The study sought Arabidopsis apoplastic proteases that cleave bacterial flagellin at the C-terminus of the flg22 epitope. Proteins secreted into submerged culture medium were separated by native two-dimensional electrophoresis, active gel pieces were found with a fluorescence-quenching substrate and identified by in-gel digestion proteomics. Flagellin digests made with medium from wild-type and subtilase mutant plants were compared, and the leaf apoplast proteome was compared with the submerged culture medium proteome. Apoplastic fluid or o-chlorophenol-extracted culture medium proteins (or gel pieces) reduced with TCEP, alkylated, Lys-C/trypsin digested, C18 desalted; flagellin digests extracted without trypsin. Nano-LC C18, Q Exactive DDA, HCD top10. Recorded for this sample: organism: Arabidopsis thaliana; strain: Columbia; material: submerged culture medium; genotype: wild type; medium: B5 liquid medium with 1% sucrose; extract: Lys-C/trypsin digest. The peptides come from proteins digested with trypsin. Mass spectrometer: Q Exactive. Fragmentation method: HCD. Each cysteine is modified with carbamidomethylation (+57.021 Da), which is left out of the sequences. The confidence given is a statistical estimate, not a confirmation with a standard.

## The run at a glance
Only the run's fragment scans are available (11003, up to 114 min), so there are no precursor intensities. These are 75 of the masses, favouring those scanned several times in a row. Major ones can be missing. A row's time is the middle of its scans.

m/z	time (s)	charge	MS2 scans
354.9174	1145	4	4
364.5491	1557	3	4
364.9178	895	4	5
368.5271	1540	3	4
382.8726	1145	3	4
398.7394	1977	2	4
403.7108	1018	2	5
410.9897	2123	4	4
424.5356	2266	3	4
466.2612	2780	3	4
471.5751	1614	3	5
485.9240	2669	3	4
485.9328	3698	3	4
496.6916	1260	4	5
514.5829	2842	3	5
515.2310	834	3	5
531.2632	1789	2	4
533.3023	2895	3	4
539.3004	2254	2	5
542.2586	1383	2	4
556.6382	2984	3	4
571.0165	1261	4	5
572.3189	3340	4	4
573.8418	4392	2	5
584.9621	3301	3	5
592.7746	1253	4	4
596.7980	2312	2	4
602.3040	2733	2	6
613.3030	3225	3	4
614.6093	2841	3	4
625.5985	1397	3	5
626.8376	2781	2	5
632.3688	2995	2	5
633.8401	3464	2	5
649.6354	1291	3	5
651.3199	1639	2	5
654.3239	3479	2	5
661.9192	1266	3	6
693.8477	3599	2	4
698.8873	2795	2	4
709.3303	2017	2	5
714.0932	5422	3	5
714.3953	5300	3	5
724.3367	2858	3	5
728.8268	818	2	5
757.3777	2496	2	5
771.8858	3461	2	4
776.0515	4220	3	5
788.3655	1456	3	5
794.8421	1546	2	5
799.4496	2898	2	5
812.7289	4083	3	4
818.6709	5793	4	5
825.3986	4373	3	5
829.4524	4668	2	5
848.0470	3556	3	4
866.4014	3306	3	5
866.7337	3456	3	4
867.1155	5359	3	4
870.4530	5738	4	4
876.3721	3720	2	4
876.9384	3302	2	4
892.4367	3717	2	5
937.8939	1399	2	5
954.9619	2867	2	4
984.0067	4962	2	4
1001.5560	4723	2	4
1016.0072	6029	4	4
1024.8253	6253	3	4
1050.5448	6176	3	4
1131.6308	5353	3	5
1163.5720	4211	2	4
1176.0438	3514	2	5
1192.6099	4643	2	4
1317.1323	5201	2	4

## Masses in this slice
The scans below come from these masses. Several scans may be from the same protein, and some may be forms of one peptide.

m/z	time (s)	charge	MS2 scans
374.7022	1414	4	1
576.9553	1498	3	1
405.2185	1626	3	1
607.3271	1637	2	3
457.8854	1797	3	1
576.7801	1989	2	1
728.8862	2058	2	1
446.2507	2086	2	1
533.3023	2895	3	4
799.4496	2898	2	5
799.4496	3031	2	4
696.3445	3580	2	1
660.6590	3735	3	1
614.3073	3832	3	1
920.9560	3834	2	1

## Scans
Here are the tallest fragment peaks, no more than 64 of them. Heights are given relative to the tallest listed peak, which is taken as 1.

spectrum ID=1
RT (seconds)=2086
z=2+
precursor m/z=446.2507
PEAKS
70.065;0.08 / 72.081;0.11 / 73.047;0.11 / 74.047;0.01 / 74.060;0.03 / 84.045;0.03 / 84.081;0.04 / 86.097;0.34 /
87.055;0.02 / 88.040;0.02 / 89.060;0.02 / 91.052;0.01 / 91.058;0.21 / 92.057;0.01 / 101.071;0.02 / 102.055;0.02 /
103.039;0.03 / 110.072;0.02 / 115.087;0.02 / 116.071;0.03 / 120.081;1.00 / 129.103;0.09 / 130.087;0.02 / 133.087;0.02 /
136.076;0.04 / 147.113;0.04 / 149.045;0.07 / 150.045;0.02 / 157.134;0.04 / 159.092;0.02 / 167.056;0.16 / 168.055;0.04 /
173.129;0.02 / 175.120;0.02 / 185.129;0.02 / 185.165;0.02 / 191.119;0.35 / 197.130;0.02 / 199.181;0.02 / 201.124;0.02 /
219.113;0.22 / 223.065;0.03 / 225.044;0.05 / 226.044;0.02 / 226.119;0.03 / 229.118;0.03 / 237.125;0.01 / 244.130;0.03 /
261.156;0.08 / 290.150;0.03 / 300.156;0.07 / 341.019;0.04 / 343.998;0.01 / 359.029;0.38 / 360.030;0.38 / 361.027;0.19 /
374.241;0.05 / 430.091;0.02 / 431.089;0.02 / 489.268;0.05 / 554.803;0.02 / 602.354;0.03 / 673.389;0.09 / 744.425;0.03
Peptide call: FAALDLNK, confident, 99%
Protein: hypothetical protein (At2g44310, A0A178VQV6, Arabidopsis thaliana)
Peak assignments: Imm-F 120.081 | a2 191.119 | Imm-L/I 86.097 | b2 219.113 | y1-H2O 129.103 | y6 673.389 | y2 261.156 | internal ALD 300.156 | y4 489.268 | y3 374.241 | Imm-K-NH3 84.081 | internal AL-CO 157.134 | y1 147.113 | y5 602.354 | internal LD 229.118 | b3 290.150 | y7 744.425 | y2-NH3 244.130 | Imm-D 88.040 | internal LD-CO 201.124 | internal AL 185.129 | y1-NH3 130.087 | Imm-N 87.055

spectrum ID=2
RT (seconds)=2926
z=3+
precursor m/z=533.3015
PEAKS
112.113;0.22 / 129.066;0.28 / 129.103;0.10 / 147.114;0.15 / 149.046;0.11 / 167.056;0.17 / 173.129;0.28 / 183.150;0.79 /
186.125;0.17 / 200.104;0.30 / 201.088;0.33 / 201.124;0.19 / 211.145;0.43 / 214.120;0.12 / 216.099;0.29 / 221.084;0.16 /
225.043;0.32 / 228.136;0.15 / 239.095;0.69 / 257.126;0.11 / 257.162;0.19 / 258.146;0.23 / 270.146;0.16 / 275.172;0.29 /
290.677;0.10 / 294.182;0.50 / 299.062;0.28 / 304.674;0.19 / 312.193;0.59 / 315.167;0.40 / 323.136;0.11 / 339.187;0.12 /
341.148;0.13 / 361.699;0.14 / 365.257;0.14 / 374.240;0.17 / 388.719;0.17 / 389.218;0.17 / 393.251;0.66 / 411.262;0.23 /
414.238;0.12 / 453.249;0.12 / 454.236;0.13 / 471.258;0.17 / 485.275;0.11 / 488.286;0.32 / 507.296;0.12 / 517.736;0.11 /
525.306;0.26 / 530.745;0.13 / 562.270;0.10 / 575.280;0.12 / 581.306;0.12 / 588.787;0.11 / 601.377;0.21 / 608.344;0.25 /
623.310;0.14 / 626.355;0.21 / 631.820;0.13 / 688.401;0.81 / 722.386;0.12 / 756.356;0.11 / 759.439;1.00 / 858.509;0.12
Peptide call: LNRLENLLEEINK, probable, 90%
Protein: Phosphatidylinositol/phosphatidylcholine transfer protein SFH13 isoform X1 (LOC104240554, A0A1U7Y391, Nicotiana sylvestris)
Peak assignments: b5-H2O 608.344 | b5 626.355 | b5-H2O^2 304.674 | y3 374.240 | b2 228.136 | y1 147.114 | b6-H2O^2 361.699 | y7 858.509 | b6-H2O 722.386 | y4-H2O 485.275 | y1-H2O 129.103

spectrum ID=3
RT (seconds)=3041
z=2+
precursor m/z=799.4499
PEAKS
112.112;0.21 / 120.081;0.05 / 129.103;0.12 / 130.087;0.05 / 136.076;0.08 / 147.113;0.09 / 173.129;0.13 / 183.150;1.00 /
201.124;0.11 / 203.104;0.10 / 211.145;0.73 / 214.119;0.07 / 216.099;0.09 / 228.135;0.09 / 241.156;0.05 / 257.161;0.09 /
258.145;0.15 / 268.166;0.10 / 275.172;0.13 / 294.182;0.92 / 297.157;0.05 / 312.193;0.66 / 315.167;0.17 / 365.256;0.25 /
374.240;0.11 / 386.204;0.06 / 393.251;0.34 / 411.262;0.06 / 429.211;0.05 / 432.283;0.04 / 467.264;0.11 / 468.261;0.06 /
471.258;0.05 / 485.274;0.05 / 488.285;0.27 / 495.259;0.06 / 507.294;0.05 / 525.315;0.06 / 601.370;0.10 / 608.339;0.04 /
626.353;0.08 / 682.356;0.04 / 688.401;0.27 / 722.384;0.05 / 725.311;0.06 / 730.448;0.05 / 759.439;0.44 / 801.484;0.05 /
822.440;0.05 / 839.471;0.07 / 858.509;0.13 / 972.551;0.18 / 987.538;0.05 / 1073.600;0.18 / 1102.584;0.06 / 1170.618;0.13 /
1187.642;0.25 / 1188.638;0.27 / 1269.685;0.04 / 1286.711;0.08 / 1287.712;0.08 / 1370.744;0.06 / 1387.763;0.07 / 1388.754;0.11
The same neutral mass as scan 2, in a different charge state, but 2 min later. Shared peaks include scan 2's b2, b5, y1, y3 and y7.
Peptide call: LNRLENLLEEINK, probable, 90%
Protein: Phosphatidylinositol/phosphatidylcholine transfer protein SFH13 isoform X1 (LOC104240554, A0A1U7Y391, Nicotiana sylvestris)
Peak assignments: y8 972.551 | y7 858.509 | y1-H2O 129.103 | y3 374.240 | b2 228.135 | y1 147.113 | b5 626.353 | y11 1370.744 | y4-H2O 485.274 | b6-H2O 722.384 | y1-NH3 130.087

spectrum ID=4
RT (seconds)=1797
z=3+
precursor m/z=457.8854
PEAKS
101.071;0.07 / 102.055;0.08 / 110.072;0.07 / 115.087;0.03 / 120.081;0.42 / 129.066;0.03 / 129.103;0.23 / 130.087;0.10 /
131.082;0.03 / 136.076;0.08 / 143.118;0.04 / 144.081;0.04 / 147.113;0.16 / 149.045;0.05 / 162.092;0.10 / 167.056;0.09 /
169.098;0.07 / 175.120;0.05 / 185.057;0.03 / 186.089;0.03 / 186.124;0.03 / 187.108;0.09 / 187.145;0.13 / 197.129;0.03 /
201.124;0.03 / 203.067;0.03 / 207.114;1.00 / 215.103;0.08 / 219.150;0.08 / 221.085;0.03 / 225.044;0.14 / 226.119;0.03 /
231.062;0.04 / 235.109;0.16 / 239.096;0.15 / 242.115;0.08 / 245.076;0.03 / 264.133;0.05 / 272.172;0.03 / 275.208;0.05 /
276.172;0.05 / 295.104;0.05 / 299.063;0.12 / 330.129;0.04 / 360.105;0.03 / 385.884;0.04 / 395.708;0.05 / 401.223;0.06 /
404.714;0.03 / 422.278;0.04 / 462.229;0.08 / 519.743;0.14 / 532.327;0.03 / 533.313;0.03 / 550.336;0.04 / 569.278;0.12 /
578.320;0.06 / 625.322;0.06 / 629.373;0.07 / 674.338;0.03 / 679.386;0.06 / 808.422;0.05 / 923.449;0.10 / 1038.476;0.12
Peptide call: SFVDDEEQFKK, confident, 99%
Protein: hypothetical protein (At2g44310, A0A178VQV6, Arabidopsis thaliana)
Peak assignments: a2 207.114 | Imm-F 120.081 | y1-H2O 129.103 | b2 235.109 | y1 147.113 | y8^2 519.743 | y9^2 569.278 | y8 1038.476 | y7 923.449 | y1-NH3 130.087 | internal VD-CO 187.108 | Imm-E 102.055 | y7^2 462.229 | internal VD 215.103 | Imm-Q 101.071 | y5 679.386 | y6 808.422 | y6-H2O^2 395.708 | internal FK 276.172 | y2 275.208 | internal DD 231.062 | y4 550.336 | y3 422.278 | internal VDD 330.129 | internal DE 245.076 | y4-H2O 532.327 | y6^2 404.714 | y4-NH3 533.313 | internal DD-CO 203.067 | internal DDE 360.105

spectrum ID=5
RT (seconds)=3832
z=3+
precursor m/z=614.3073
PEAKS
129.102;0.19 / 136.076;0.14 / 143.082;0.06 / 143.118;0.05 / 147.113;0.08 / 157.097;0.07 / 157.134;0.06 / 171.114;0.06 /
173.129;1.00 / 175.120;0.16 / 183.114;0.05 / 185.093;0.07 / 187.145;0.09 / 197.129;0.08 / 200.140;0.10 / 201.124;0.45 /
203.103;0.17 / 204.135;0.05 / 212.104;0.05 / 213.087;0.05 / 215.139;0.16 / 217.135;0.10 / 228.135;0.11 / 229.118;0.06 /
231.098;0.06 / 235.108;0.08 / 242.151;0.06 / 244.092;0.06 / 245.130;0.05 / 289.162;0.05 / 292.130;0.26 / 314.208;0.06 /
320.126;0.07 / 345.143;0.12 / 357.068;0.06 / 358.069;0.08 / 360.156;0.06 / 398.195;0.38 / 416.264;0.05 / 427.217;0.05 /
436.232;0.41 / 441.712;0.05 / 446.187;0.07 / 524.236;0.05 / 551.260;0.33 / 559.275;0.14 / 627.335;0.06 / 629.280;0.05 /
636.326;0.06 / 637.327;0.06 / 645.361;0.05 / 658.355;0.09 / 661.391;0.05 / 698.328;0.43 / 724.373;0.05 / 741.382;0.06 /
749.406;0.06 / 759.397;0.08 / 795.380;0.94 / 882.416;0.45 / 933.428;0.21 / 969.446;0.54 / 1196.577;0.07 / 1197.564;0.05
Peptide call: SIITTENLSSPFDFNR, confident, 99%
Protein: Probable calcium-binding protein CML14 (CML14, Q8VZ50, Arabidopsis thaliana)
Peak assignments: a2 173.129 | y6 795.380 | y8 969.446 | y7 882.416 | b2 201.124 | y5 698.328 | y3 436.232 | y6^2 398.195 | y4 551.260 | internal TT 203.103 | internal IT 215.139 | y1 175.120 | internal TEN 345.143 | internal NL 228.135 | internal PF-CO 217.135 | internal NL-CO 200.140 | internal IT-CO 187.145 | internal IT-H2O 197.129 | b7 759.397 | internal SP 185.093 | y10 1196.577 | internal TTEN 446.187 | internal SP-CO 157.097 | b3 314.208 | internal EN 244.092 | b6-H2O 627.335 | internal TE 231.098 | internal PFD 360.156 | b7-H2O 741.382 | internal TE-H2O 213.087 | y2 289.162 | internal PF 245.130 | b2-H2O 183.114 | y7^2 441.712

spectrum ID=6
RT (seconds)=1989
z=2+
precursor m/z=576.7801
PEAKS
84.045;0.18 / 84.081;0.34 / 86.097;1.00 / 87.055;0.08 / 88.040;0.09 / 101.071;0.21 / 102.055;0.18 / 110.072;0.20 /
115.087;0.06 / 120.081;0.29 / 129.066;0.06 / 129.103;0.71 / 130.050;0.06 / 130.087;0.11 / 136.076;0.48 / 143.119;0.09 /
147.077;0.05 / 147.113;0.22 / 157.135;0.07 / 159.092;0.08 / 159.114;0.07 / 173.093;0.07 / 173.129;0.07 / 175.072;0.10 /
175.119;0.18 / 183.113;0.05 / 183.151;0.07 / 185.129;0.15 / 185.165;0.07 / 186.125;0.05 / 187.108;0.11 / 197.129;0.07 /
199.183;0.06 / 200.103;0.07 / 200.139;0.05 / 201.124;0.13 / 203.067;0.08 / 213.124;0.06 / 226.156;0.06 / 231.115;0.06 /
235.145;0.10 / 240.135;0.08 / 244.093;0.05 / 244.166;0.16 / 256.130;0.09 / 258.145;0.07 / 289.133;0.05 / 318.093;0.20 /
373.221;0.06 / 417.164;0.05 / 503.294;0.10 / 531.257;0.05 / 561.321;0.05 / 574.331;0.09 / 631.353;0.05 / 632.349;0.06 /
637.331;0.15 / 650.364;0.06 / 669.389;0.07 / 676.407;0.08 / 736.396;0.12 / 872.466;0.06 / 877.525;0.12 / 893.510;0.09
Peptide call: SDDVVFVSER, probable, 90%
Protein: hypothetical protein (AT9943_LOCUS14584, A0A7G2F0P1, Arabidopsis thaliana)
Peak assignments: Imm-F 120.081 | b3 318.093 | Imm-E 102.055 | Imm-E-H2O 84.045 | y1 175.119 | y5 637.331 | y6 736.396 | a2 175.072 | Imm-D 88.040 | b2 203.067 | b4 417.164

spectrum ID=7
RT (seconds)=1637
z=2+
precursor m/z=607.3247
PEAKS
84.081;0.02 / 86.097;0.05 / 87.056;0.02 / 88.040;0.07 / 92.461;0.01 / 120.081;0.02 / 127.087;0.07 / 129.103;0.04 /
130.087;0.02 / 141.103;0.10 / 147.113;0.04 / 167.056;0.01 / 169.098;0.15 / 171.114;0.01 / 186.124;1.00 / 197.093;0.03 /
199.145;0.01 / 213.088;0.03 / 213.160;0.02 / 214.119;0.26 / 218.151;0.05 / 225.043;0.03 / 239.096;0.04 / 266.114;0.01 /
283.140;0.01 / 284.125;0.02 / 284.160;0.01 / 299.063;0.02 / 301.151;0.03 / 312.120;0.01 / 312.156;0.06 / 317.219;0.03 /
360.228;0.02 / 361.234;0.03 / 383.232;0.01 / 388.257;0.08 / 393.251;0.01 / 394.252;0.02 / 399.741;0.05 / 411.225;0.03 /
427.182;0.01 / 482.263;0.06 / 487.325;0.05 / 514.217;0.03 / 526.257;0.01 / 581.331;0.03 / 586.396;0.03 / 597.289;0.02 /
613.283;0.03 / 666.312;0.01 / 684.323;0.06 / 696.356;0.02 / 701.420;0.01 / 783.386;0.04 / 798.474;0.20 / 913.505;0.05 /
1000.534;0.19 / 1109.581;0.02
Peptide call: NVSDPDVVAVAK, confident, 99%
Protein: Cysteine proteinase inhibitor 4 (CYS4, Q84WT8, Arabidopsis thaliana)
Peak assignments: a2 186.124 | b2 214.119 | y8 798.474 | y10 1000.534 | y4 388.257 | Imm-D 88.040 | internal PDVVA 482.263 | internal PDV 312.156 | y9 913.505 | y8^2 399.741 | y5 487.325 | y2 218.151 | y1-H2O 129.103 | y1 147.113 | y3 317.219 | internal DP 213.088 | y6 586.396 | internal PDVVAV 581.331 | b3 301.151 | internal PDVV 411.225 | b2-NH3 197.093 | b3-NH3 284.125 | a1 87.056 | Imm-K-NH3 84.081 | y1-NH3 130.087 | internal VV 199.145 | y7 701.420 | b3-H2O 283.140 | internal DPDV 427.182 | internal VA 171.114

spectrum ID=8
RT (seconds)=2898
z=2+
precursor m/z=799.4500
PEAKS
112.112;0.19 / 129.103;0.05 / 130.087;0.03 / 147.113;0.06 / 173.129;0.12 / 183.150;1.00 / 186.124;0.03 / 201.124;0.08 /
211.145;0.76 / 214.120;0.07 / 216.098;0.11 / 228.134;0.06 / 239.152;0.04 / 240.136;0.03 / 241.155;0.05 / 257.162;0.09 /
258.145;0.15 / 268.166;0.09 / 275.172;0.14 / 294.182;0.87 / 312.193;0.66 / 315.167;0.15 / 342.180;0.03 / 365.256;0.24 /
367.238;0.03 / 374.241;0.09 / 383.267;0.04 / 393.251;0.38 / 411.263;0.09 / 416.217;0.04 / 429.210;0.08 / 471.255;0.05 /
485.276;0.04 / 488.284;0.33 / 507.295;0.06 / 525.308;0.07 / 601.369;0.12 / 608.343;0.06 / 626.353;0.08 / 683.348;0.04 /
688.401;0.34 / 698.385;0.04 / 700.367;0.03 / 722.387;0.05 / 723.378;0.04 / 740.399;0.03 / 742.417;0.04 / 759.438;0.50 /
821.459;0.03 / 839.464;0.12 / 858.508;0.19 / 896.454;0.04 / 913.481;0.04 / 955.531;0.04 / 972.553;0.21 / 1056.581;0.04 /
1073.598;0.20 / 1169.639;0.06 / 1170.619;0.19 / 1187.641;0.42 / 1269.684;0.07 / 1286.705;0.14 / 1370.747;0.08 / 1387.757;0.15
The same precursor as scan 3, but 2 min earlier. Shared peaks include that scan's b2, b5, y1, y3, y7, y8 and y11.
Peptide call: LNRLENLLEEINK, probable, 90%
Protein: Phosphatidylinositol/phosphatidylcholine transfer protein SFH13 isoform X1 (LOC104240554, A0A1U7Y391, Nicotiana sylvestris)
Peak assignments: y8 972.553 | y7 858.508 | y3 374.241 | b5 626.353 | y11 1370.747 | y1 147.113 | b5-H2O 608.343 | b2 228.134 | y1-H2O 129.103 | b6-H2O 722.387 | b6-NH3 723.378 | y4-H2O 485.276 | b6 740.399 | y1-NH3 130.087

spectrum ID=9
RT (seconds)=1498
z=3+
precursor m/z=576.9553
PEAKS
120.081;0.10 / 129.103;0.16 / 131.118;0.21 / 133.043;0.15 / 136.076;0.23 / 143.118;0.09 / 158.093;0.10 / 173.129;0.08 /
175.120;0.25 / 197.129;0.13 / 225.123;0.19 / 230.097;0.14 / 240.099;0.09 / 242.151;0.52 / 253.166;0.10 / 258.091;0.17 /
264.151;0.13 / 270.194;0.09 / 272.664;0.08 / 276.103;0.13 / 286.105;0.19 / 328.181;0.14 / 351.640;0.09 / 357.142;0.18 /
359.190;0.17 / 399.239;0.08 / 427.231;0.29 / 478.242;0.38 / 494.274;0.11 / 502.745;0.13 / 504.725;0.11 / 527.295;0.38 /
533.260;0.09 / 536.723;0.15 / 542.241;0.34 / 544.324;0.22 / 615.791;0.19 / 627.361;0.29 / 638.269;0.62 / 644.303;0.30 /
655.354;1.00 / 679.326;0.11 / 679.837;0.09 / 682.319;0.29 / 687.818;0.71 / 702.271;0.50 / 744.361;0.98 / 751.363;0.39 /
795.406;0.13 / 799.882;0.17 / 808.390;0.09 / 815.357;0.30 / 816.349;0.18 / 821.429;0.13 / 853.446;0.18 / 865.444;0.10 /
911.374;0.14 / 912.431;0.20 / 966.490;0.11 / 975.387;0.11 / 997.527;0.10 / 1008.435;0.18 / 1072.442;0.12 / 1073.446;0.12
Peptide call: IQISGPEGSEEAARER, probable, 90%
Protein: hypothetical protein (AT9943_LOCUS14584, A0A7G2F0P1, Arabidopsis thaliana)
Peak assignments: y14^2 744.361 | y13^2 687.818 | b2 242.151 | y12^2 644.303 | y1 175.120 | b2-NH3 225.123 | y11^2 615.791 | y15-NH3^2 799.882 | y9^2 502.745 | y1-NH3 158.093 | y15^2 808.390
Looks chimeric with: LREQQPCLCGYM[+15.9949]R/3 at m/z 576.27, with b2 270.194 | b3 399.239 | b4 527.295 | y4 542.241 | b5 655.354 | y5 702.271 | y6 815.357 | y7 975.387 | y8 1072.442

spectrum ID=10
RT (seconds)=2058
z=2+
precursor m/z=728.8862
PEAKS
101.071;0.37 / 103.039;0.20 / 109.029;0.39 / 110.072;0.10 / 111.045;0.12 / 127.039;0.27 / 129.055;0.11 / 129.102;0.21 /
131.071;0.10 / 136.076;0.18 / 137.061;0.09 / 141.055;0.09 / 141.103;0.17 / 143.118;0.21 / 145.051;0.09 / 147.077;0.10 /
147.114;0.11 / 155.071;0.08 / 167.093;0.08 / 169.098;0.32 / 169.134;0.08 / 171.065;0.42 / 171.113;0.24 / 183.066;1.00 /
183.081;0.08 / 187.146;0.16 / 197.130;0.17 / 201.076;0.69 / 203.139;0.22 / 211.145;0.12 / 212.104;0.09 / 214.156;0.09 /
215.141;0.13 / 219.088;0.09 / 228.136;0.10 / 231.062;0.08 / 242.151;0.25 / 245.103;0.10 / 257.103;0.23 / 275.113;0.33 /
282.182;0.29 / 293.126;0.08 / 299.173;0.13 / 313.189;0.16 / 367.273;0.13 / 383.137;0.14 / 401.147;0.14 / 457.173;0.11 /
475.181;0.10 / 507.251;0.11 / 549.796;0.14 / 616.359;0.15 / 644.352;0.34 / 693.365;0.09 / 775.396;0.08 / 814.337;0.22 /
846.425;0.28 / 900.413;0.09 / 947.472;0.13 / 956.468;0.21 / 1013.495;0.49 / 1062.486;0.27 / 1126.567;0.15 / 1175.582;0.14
Peptide call: APLIDTPTDTGEVK, probable, 90%
Protein: Serine carboxypeptidase-like 11 (SCPL11, Q2V465, Arabidopsis thaliana)
Peak assignments: b2 169.098 | b3 282.182 | y8 846.425 | y1-H2O 129.102 | a2 141.103 | y11 1175.582 | y9 947.472 | y1 147.114 | y13^2 693.365

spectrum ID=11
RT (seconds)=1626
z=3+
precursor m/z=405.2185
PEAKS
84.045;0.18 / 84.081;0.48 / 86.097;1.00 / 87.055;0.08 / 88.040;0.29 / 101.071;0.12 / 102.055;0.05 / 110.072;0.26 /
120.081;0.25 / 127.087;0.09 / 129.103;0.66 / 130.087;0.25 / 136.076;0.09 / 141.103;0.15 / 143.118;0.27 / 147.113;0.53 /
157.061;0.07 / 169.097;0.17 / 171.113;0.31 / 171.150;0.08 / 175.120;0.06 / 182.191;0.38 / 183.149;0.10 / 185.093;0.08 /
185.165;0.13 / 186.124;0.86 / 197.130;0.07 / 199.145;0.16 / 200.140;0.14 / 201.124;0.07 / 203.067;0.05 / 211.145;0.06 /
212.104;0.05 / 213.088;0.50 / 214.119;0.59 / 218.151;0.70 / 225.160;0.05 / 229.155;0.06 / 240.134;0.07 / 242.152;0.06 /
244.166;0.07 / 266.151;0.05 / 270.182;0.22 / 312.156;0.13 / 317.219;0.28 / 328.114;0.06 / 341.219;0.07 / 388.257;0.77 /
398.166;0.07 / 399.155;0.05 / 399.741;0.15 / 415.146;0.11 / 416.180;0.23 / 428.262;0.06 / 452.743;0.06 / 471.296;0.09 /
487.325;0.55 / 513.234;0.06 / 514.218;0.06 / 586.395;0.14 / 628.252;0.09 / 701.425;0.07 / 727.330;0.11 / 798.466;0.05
The same neutral mass as scan 7, in a different charge state and at about the same time. Recurring here: scan 7's y2, y3, y4, y5, y6, y7, y8 and y8^2.
Peptide call: NVSDPDVVAVAK, confident, 99%
Protein: Cysteine proteinase inhibitor 4 (CYS4, Q84WT8, Arabidopsis thaliana)
Peak assignments: a2 186.124 | y4 388.257 | y2 218.151 | y1-H2O 129.103 | b2 214.119 | y5 487.325 | y1 147.113 | internal DP 213.088 | Imm-K-NH3 84.081 | internal VA 171.113 | Imm-D 88.040 | y3 317.219 | internal VA-CO 143.118 | y1-NH3 130.087 | b4 416.180 | internal VVA 270.182 | internal VV 199.145 | y8^2 399.741 | y6 586.395 | y2-H2O 200.140 | internal PDV 312.156 | internal SDPD 415.146 | b7 727.330 | internal VV-CO 171.150 | a1 87.055 | internal DP-CO 185.093 | y7 701.425 | y5^2 244.166 | y2-NH3 201.124 | b4-H2O 398.166 | internal VAVA 341.219 | internal AVA 242.152 | internal DPD 328.114 | b5 513.234 | b4-NH3 399.155 | internal SD 203.067 | y8 798.466

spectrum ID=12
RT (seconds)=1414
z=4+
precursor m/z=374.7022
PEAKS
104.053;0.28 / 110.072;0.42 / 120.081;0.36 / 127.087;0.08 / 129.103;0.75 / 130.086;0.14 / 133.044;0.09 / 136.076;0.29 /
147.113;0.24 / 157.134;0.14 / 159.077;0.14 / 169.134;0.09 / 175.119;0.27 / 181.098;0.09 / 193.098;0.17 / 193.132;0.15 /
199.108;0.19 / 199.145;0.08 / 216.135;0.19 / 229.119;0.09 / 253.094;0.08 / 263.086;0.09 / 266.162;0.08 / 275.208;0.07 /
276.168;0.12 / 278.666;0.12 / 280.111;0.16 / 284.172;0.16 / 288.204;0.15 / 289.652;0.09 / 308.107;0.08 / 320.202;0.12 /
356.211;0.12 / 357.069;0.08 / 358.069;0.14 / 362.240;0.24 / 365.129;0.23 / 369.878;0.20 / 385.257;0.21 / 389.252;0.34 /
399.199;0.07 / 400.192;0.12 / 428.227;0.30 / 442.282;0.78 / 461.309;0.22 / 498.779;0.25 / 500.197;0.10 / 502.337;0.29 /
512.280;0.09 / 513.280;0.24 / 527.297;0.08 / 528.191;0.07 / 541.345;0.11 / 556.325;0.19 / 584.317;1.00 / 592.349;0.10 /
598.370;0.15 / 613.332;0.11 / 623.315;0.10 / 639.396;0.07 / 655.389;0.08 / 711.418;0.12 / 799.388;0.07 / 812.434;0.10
Peptide call: AIRDGAIDATIDHK, confident, 99%
Protein: 26S proteasome non-ATPase regulatory subunit 3 homolog A (RPN3A, Q9LNU4, Arabidopsis thaliana) (or a close relative)
Peak assignments: b6 584.317 | y1-H2O 129.103 | Imm-H 110.072 | y1 147.113 | b5 513.280 | a6 556.325 | y2 284.172 | y1-NH3 130.086 | a2 157.134 | y5 613.332 | b8 812.434 | y4 512.280 | y2-H2O 266.162 | y3 399.199 | y7 799.388
Looks chimeric with: ARAEVGVGPLR/3 at m/z 375.56, with y1 175.119 | y2 288.204 | y3 385.257 | b4 428.227 | y4 442.282 | b5 527.297 | y5 541.345 | y6 598.370

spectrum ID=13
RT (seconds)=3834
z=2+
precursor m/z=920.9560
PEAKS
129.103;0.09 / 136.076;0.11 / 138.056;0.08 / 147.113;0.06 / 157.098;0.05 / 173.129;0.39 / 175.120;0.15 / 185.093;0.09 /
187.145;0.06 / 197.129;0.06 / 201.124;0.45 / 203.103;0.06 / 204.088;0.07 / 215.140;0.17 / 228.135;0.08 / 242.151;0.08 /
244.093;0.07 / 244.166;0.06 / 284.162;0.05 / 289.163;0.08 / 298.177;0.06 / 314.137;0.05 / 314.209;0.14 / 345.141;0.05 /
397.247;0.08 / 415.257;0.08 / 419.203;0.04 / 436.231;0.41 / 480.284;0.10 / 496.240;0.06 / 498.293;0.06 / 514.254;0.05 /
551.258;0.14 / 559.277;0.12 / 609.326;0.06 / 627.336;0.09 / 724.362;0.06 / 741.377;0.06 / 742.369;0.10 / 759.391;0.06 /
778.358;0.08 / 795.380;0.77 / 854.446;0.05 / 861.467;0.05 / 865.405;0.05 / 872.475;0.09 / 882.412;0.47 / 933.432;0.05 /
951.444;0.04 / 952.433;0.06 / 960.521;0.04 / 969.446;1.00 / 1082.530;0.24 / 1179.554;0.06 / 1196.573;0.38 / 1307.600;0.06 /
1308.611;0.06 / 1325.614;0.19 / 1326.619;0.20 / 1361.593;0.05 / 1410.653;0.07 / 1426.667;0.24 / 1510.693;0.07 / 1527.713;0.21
The same neutral mass as scan 5, at another charge and at about the same time. The peaks in common include scan 5's y1, y2, y3, y4, y6, y7, y8 and y10.
Peptide call: SIITTENLSSPFDFNR, confident, 99%
Protein: Probable calcium-binding protein CML14 (CML14, Q8VZ50, Arabidopsis thaliana)
Peak assignments: y8 969.446 | y6 795.380 | y7 882.412 | b2 201.124 | y3 436.231 | a2 173.129 | y10 1196.573 | y12 1426.667 | y9 1082.530 | y13 1527.713 | y11 isotope 1326.619 | y11 1325.614 | internal IT 215.140 | y1 175.120 | b3 314.209 | y4 551.258 | b7-NH3 742.369 | internal SP 185.093 | b8 872.475 | b6-H2O 627.336 | internal NL 228.135 | y2 289.163 | y6-NH3 778.358 | b4-H2O 397.247 | b4 415.257 | internal EN 244.093 | y13-NH3 1510.693 | b5-H2O 498.293 | y11-H2O isotope 1308.611 | internal IT-H2O 197.129 | y11-H2O 1307.600 | y10-NH3 1179.554 | internal IT-CO 187.145 | b7-H2O 741.377 | internal TT 203.103 | b7 759.391 | internal TEN 345.141 | internal SP-CO 157.098 | y3-NH3 419.203 | y8-H2O 951.444

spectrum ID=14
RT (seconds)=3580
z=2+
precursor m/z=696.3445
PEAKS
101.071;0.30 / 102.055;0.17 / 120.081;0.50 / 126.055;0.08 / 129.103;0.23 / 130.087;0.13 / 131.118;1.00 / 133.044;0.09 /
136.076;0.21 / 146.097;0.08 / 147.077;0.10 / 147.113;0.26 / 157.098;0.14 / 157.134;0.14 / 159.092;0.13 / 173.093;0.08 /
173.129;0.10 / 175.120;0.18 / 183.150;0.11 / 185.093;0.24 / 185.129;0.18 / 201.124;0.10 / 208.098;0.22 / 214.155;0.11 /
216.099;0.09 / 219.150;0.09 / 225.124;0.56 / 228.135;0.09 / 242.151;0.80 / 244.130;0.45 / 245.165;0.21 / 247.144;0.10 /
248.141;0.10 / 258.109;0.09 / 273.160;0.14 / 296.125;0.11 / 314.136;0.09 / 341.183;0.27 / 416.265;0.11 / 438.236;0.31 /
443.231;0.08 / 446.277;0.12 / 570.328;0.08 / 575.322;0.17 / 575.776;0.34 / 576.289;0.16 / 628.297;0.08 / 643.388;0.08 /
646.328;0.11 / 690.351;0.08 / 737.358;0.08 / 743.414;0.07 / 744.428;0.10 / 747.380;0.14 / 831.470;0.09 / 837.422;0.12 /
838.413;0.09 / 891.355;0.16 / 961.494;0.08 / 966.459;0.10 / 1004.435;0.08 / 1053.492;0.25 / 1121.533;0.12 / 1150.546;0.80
Peptide call: LQPSEFDEWIK, confident, 99%
Protein: Probable calcium-binding protein CML14 (CML14, Q8VZ50, Arabidopsis thaliana)
Peak assignments: b2 242.151 | y9 1150.546 | b2-NH3 225.124 | Imm-F 120.081 | y9^2 575.776 | Imm-Q 101.071 | y1 147.113 | y8 1053.492 | y1-H2O 129.103 | Imm-E 102.055 | y4 575.322 | Imm-W 159.092 | y1-NH3 130.087 | y6 837.422 | y3 446.277 | internal PSE-H2O 296.125 | a2 214.155 | y7 966.459 | internal PSE 314.136 | y5 690.351

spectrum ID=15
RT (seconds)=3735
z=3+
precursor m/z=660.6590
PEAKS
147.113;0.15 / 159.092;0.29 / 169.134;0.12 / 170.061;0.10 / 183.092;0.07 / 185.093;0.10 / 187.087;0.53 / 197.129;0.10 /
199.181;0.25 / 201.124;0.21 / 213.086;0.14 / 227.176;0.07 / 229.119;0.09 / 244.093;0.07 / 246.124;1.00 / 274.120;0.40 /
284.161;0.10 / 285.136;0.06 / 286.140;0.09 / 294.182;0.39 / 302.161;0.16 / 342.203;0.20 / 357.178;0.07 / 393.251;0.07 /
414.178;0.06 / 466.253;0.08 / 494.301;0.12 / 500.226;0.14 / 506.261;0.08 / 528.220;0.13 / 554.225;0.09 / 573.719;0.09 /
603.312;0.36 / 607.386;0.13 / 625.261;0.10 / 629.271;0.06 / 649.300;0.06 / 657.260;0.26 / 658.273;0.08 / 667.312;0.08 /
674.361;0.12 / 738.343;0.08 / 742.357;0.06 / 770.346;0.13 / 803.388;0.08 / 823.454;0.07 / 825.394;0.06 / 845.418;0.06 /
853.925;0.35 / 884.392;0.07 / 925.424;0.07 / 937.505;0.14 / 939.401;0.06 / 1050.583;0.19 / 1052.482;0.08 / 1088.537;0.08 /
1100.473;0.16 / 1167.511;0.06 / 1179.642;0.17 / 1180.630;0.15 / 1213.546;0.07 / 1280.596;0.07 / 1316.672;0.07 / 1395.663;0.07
Peptide call: SWGGEFHEINTDITVFK, probable, 90%
Protein: hypothetical protein (AT9943_LOCUS14584, A0A7G2F0P1, Arabidopsis thaliana)
Peak assignments: a2 246.124 | b2 274.120 | y2 294.182 | y15^2 853.925 | Imm-W 159.092 | y9 1050.583 | y10 1179.642 | y1 147.113 | y8 937.505 | y5 607.386 | y4 494.301 | y3^2 197.129 | y3 393.251 | y11 1316.672 | internal GGE 244.093 | y7 823.454 | internal EIN 357.178 | y15-NH3^2 845.418 | internal EFH 414.178

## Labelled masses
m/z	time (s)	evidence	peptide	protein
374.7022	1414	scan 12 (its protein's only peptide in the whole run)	AIRDGAIDATIDHK	RPN3A (or a close relative) (rests on one peptide)
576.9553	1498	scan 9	IQISGPEGSEEAARER	hypothetical protein (A0A7G2F0P1)
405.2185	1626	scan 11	NVSDPDVVAVAK	CYS4
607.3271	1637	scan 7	NVSDPDVVAVAK	CYS4
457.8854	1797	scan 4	SFVDDEEQFKK	hypothetical protein (A0A178VQV6)
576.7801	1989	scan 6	SDDVVFVSER	hypothetical protein (A0A7G2F0P1)
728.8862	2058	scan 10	APLIDTPTDTGEVK	SCPL11
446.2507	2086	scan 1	FAALDLNK	hypothetical protein (A0A178VQV6)
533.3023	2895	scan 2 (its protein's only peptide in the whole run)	LNRLENLLEEINK	Phosphatidylinositol/phosphatidylcholine transfer protein SFH13 isoform X1 (A0A1U7Y391) (rests on one peptide)
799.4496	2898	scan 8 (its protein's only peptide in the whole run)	LNRLENLLEEINK	Phosphatidylinositol/phosphatidylcholine transfer protein SFH13 isoform X1 (A0A1U7Y391) (rests on one peptide)
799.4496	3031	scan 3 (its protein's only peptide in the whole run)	LNRLENLLEEINK	Phosphatidylinositol/phosphatidylcholine transfer protein SFH13 isoform X1 (A0A1U7Y391) (rests on one peptide)
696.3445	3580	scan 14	LQPSEFDEWIK	CML14
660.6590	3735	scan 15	SWGGEFHEINTDITVFK	hypothetical protein (A0A7G2F0P1)
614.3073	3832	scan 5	SIITTENLSSPFDFNR	CML14
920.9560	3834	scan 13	SIITTENLSSPFDFNR	CML14

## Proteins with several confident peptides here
- Scans 1 and 4: 2 peptides of hypothetical protein (At2g44310, A0A178VQV6, Arabidopsis thaliana). These scans cover residues 13-23 and 29-36 of its 142 residues.
- Scans 5, 13 and 14: 2 peptides of Probable calcium-binding protein CML14 (CML14, Q8VZ50, Arabidopsis thaliana). These scans cover residues 52-67 and 116-126 of its 148 residues.
- Scans 6, 9 and 15: 3 peptides of hypothetical protein (AT9943_LOCUS14584, A0A7G2F0P1, Arabidopsis thaliana). These scans cover residues 52-61, 162-178 and 538-553 of its 1947 residues.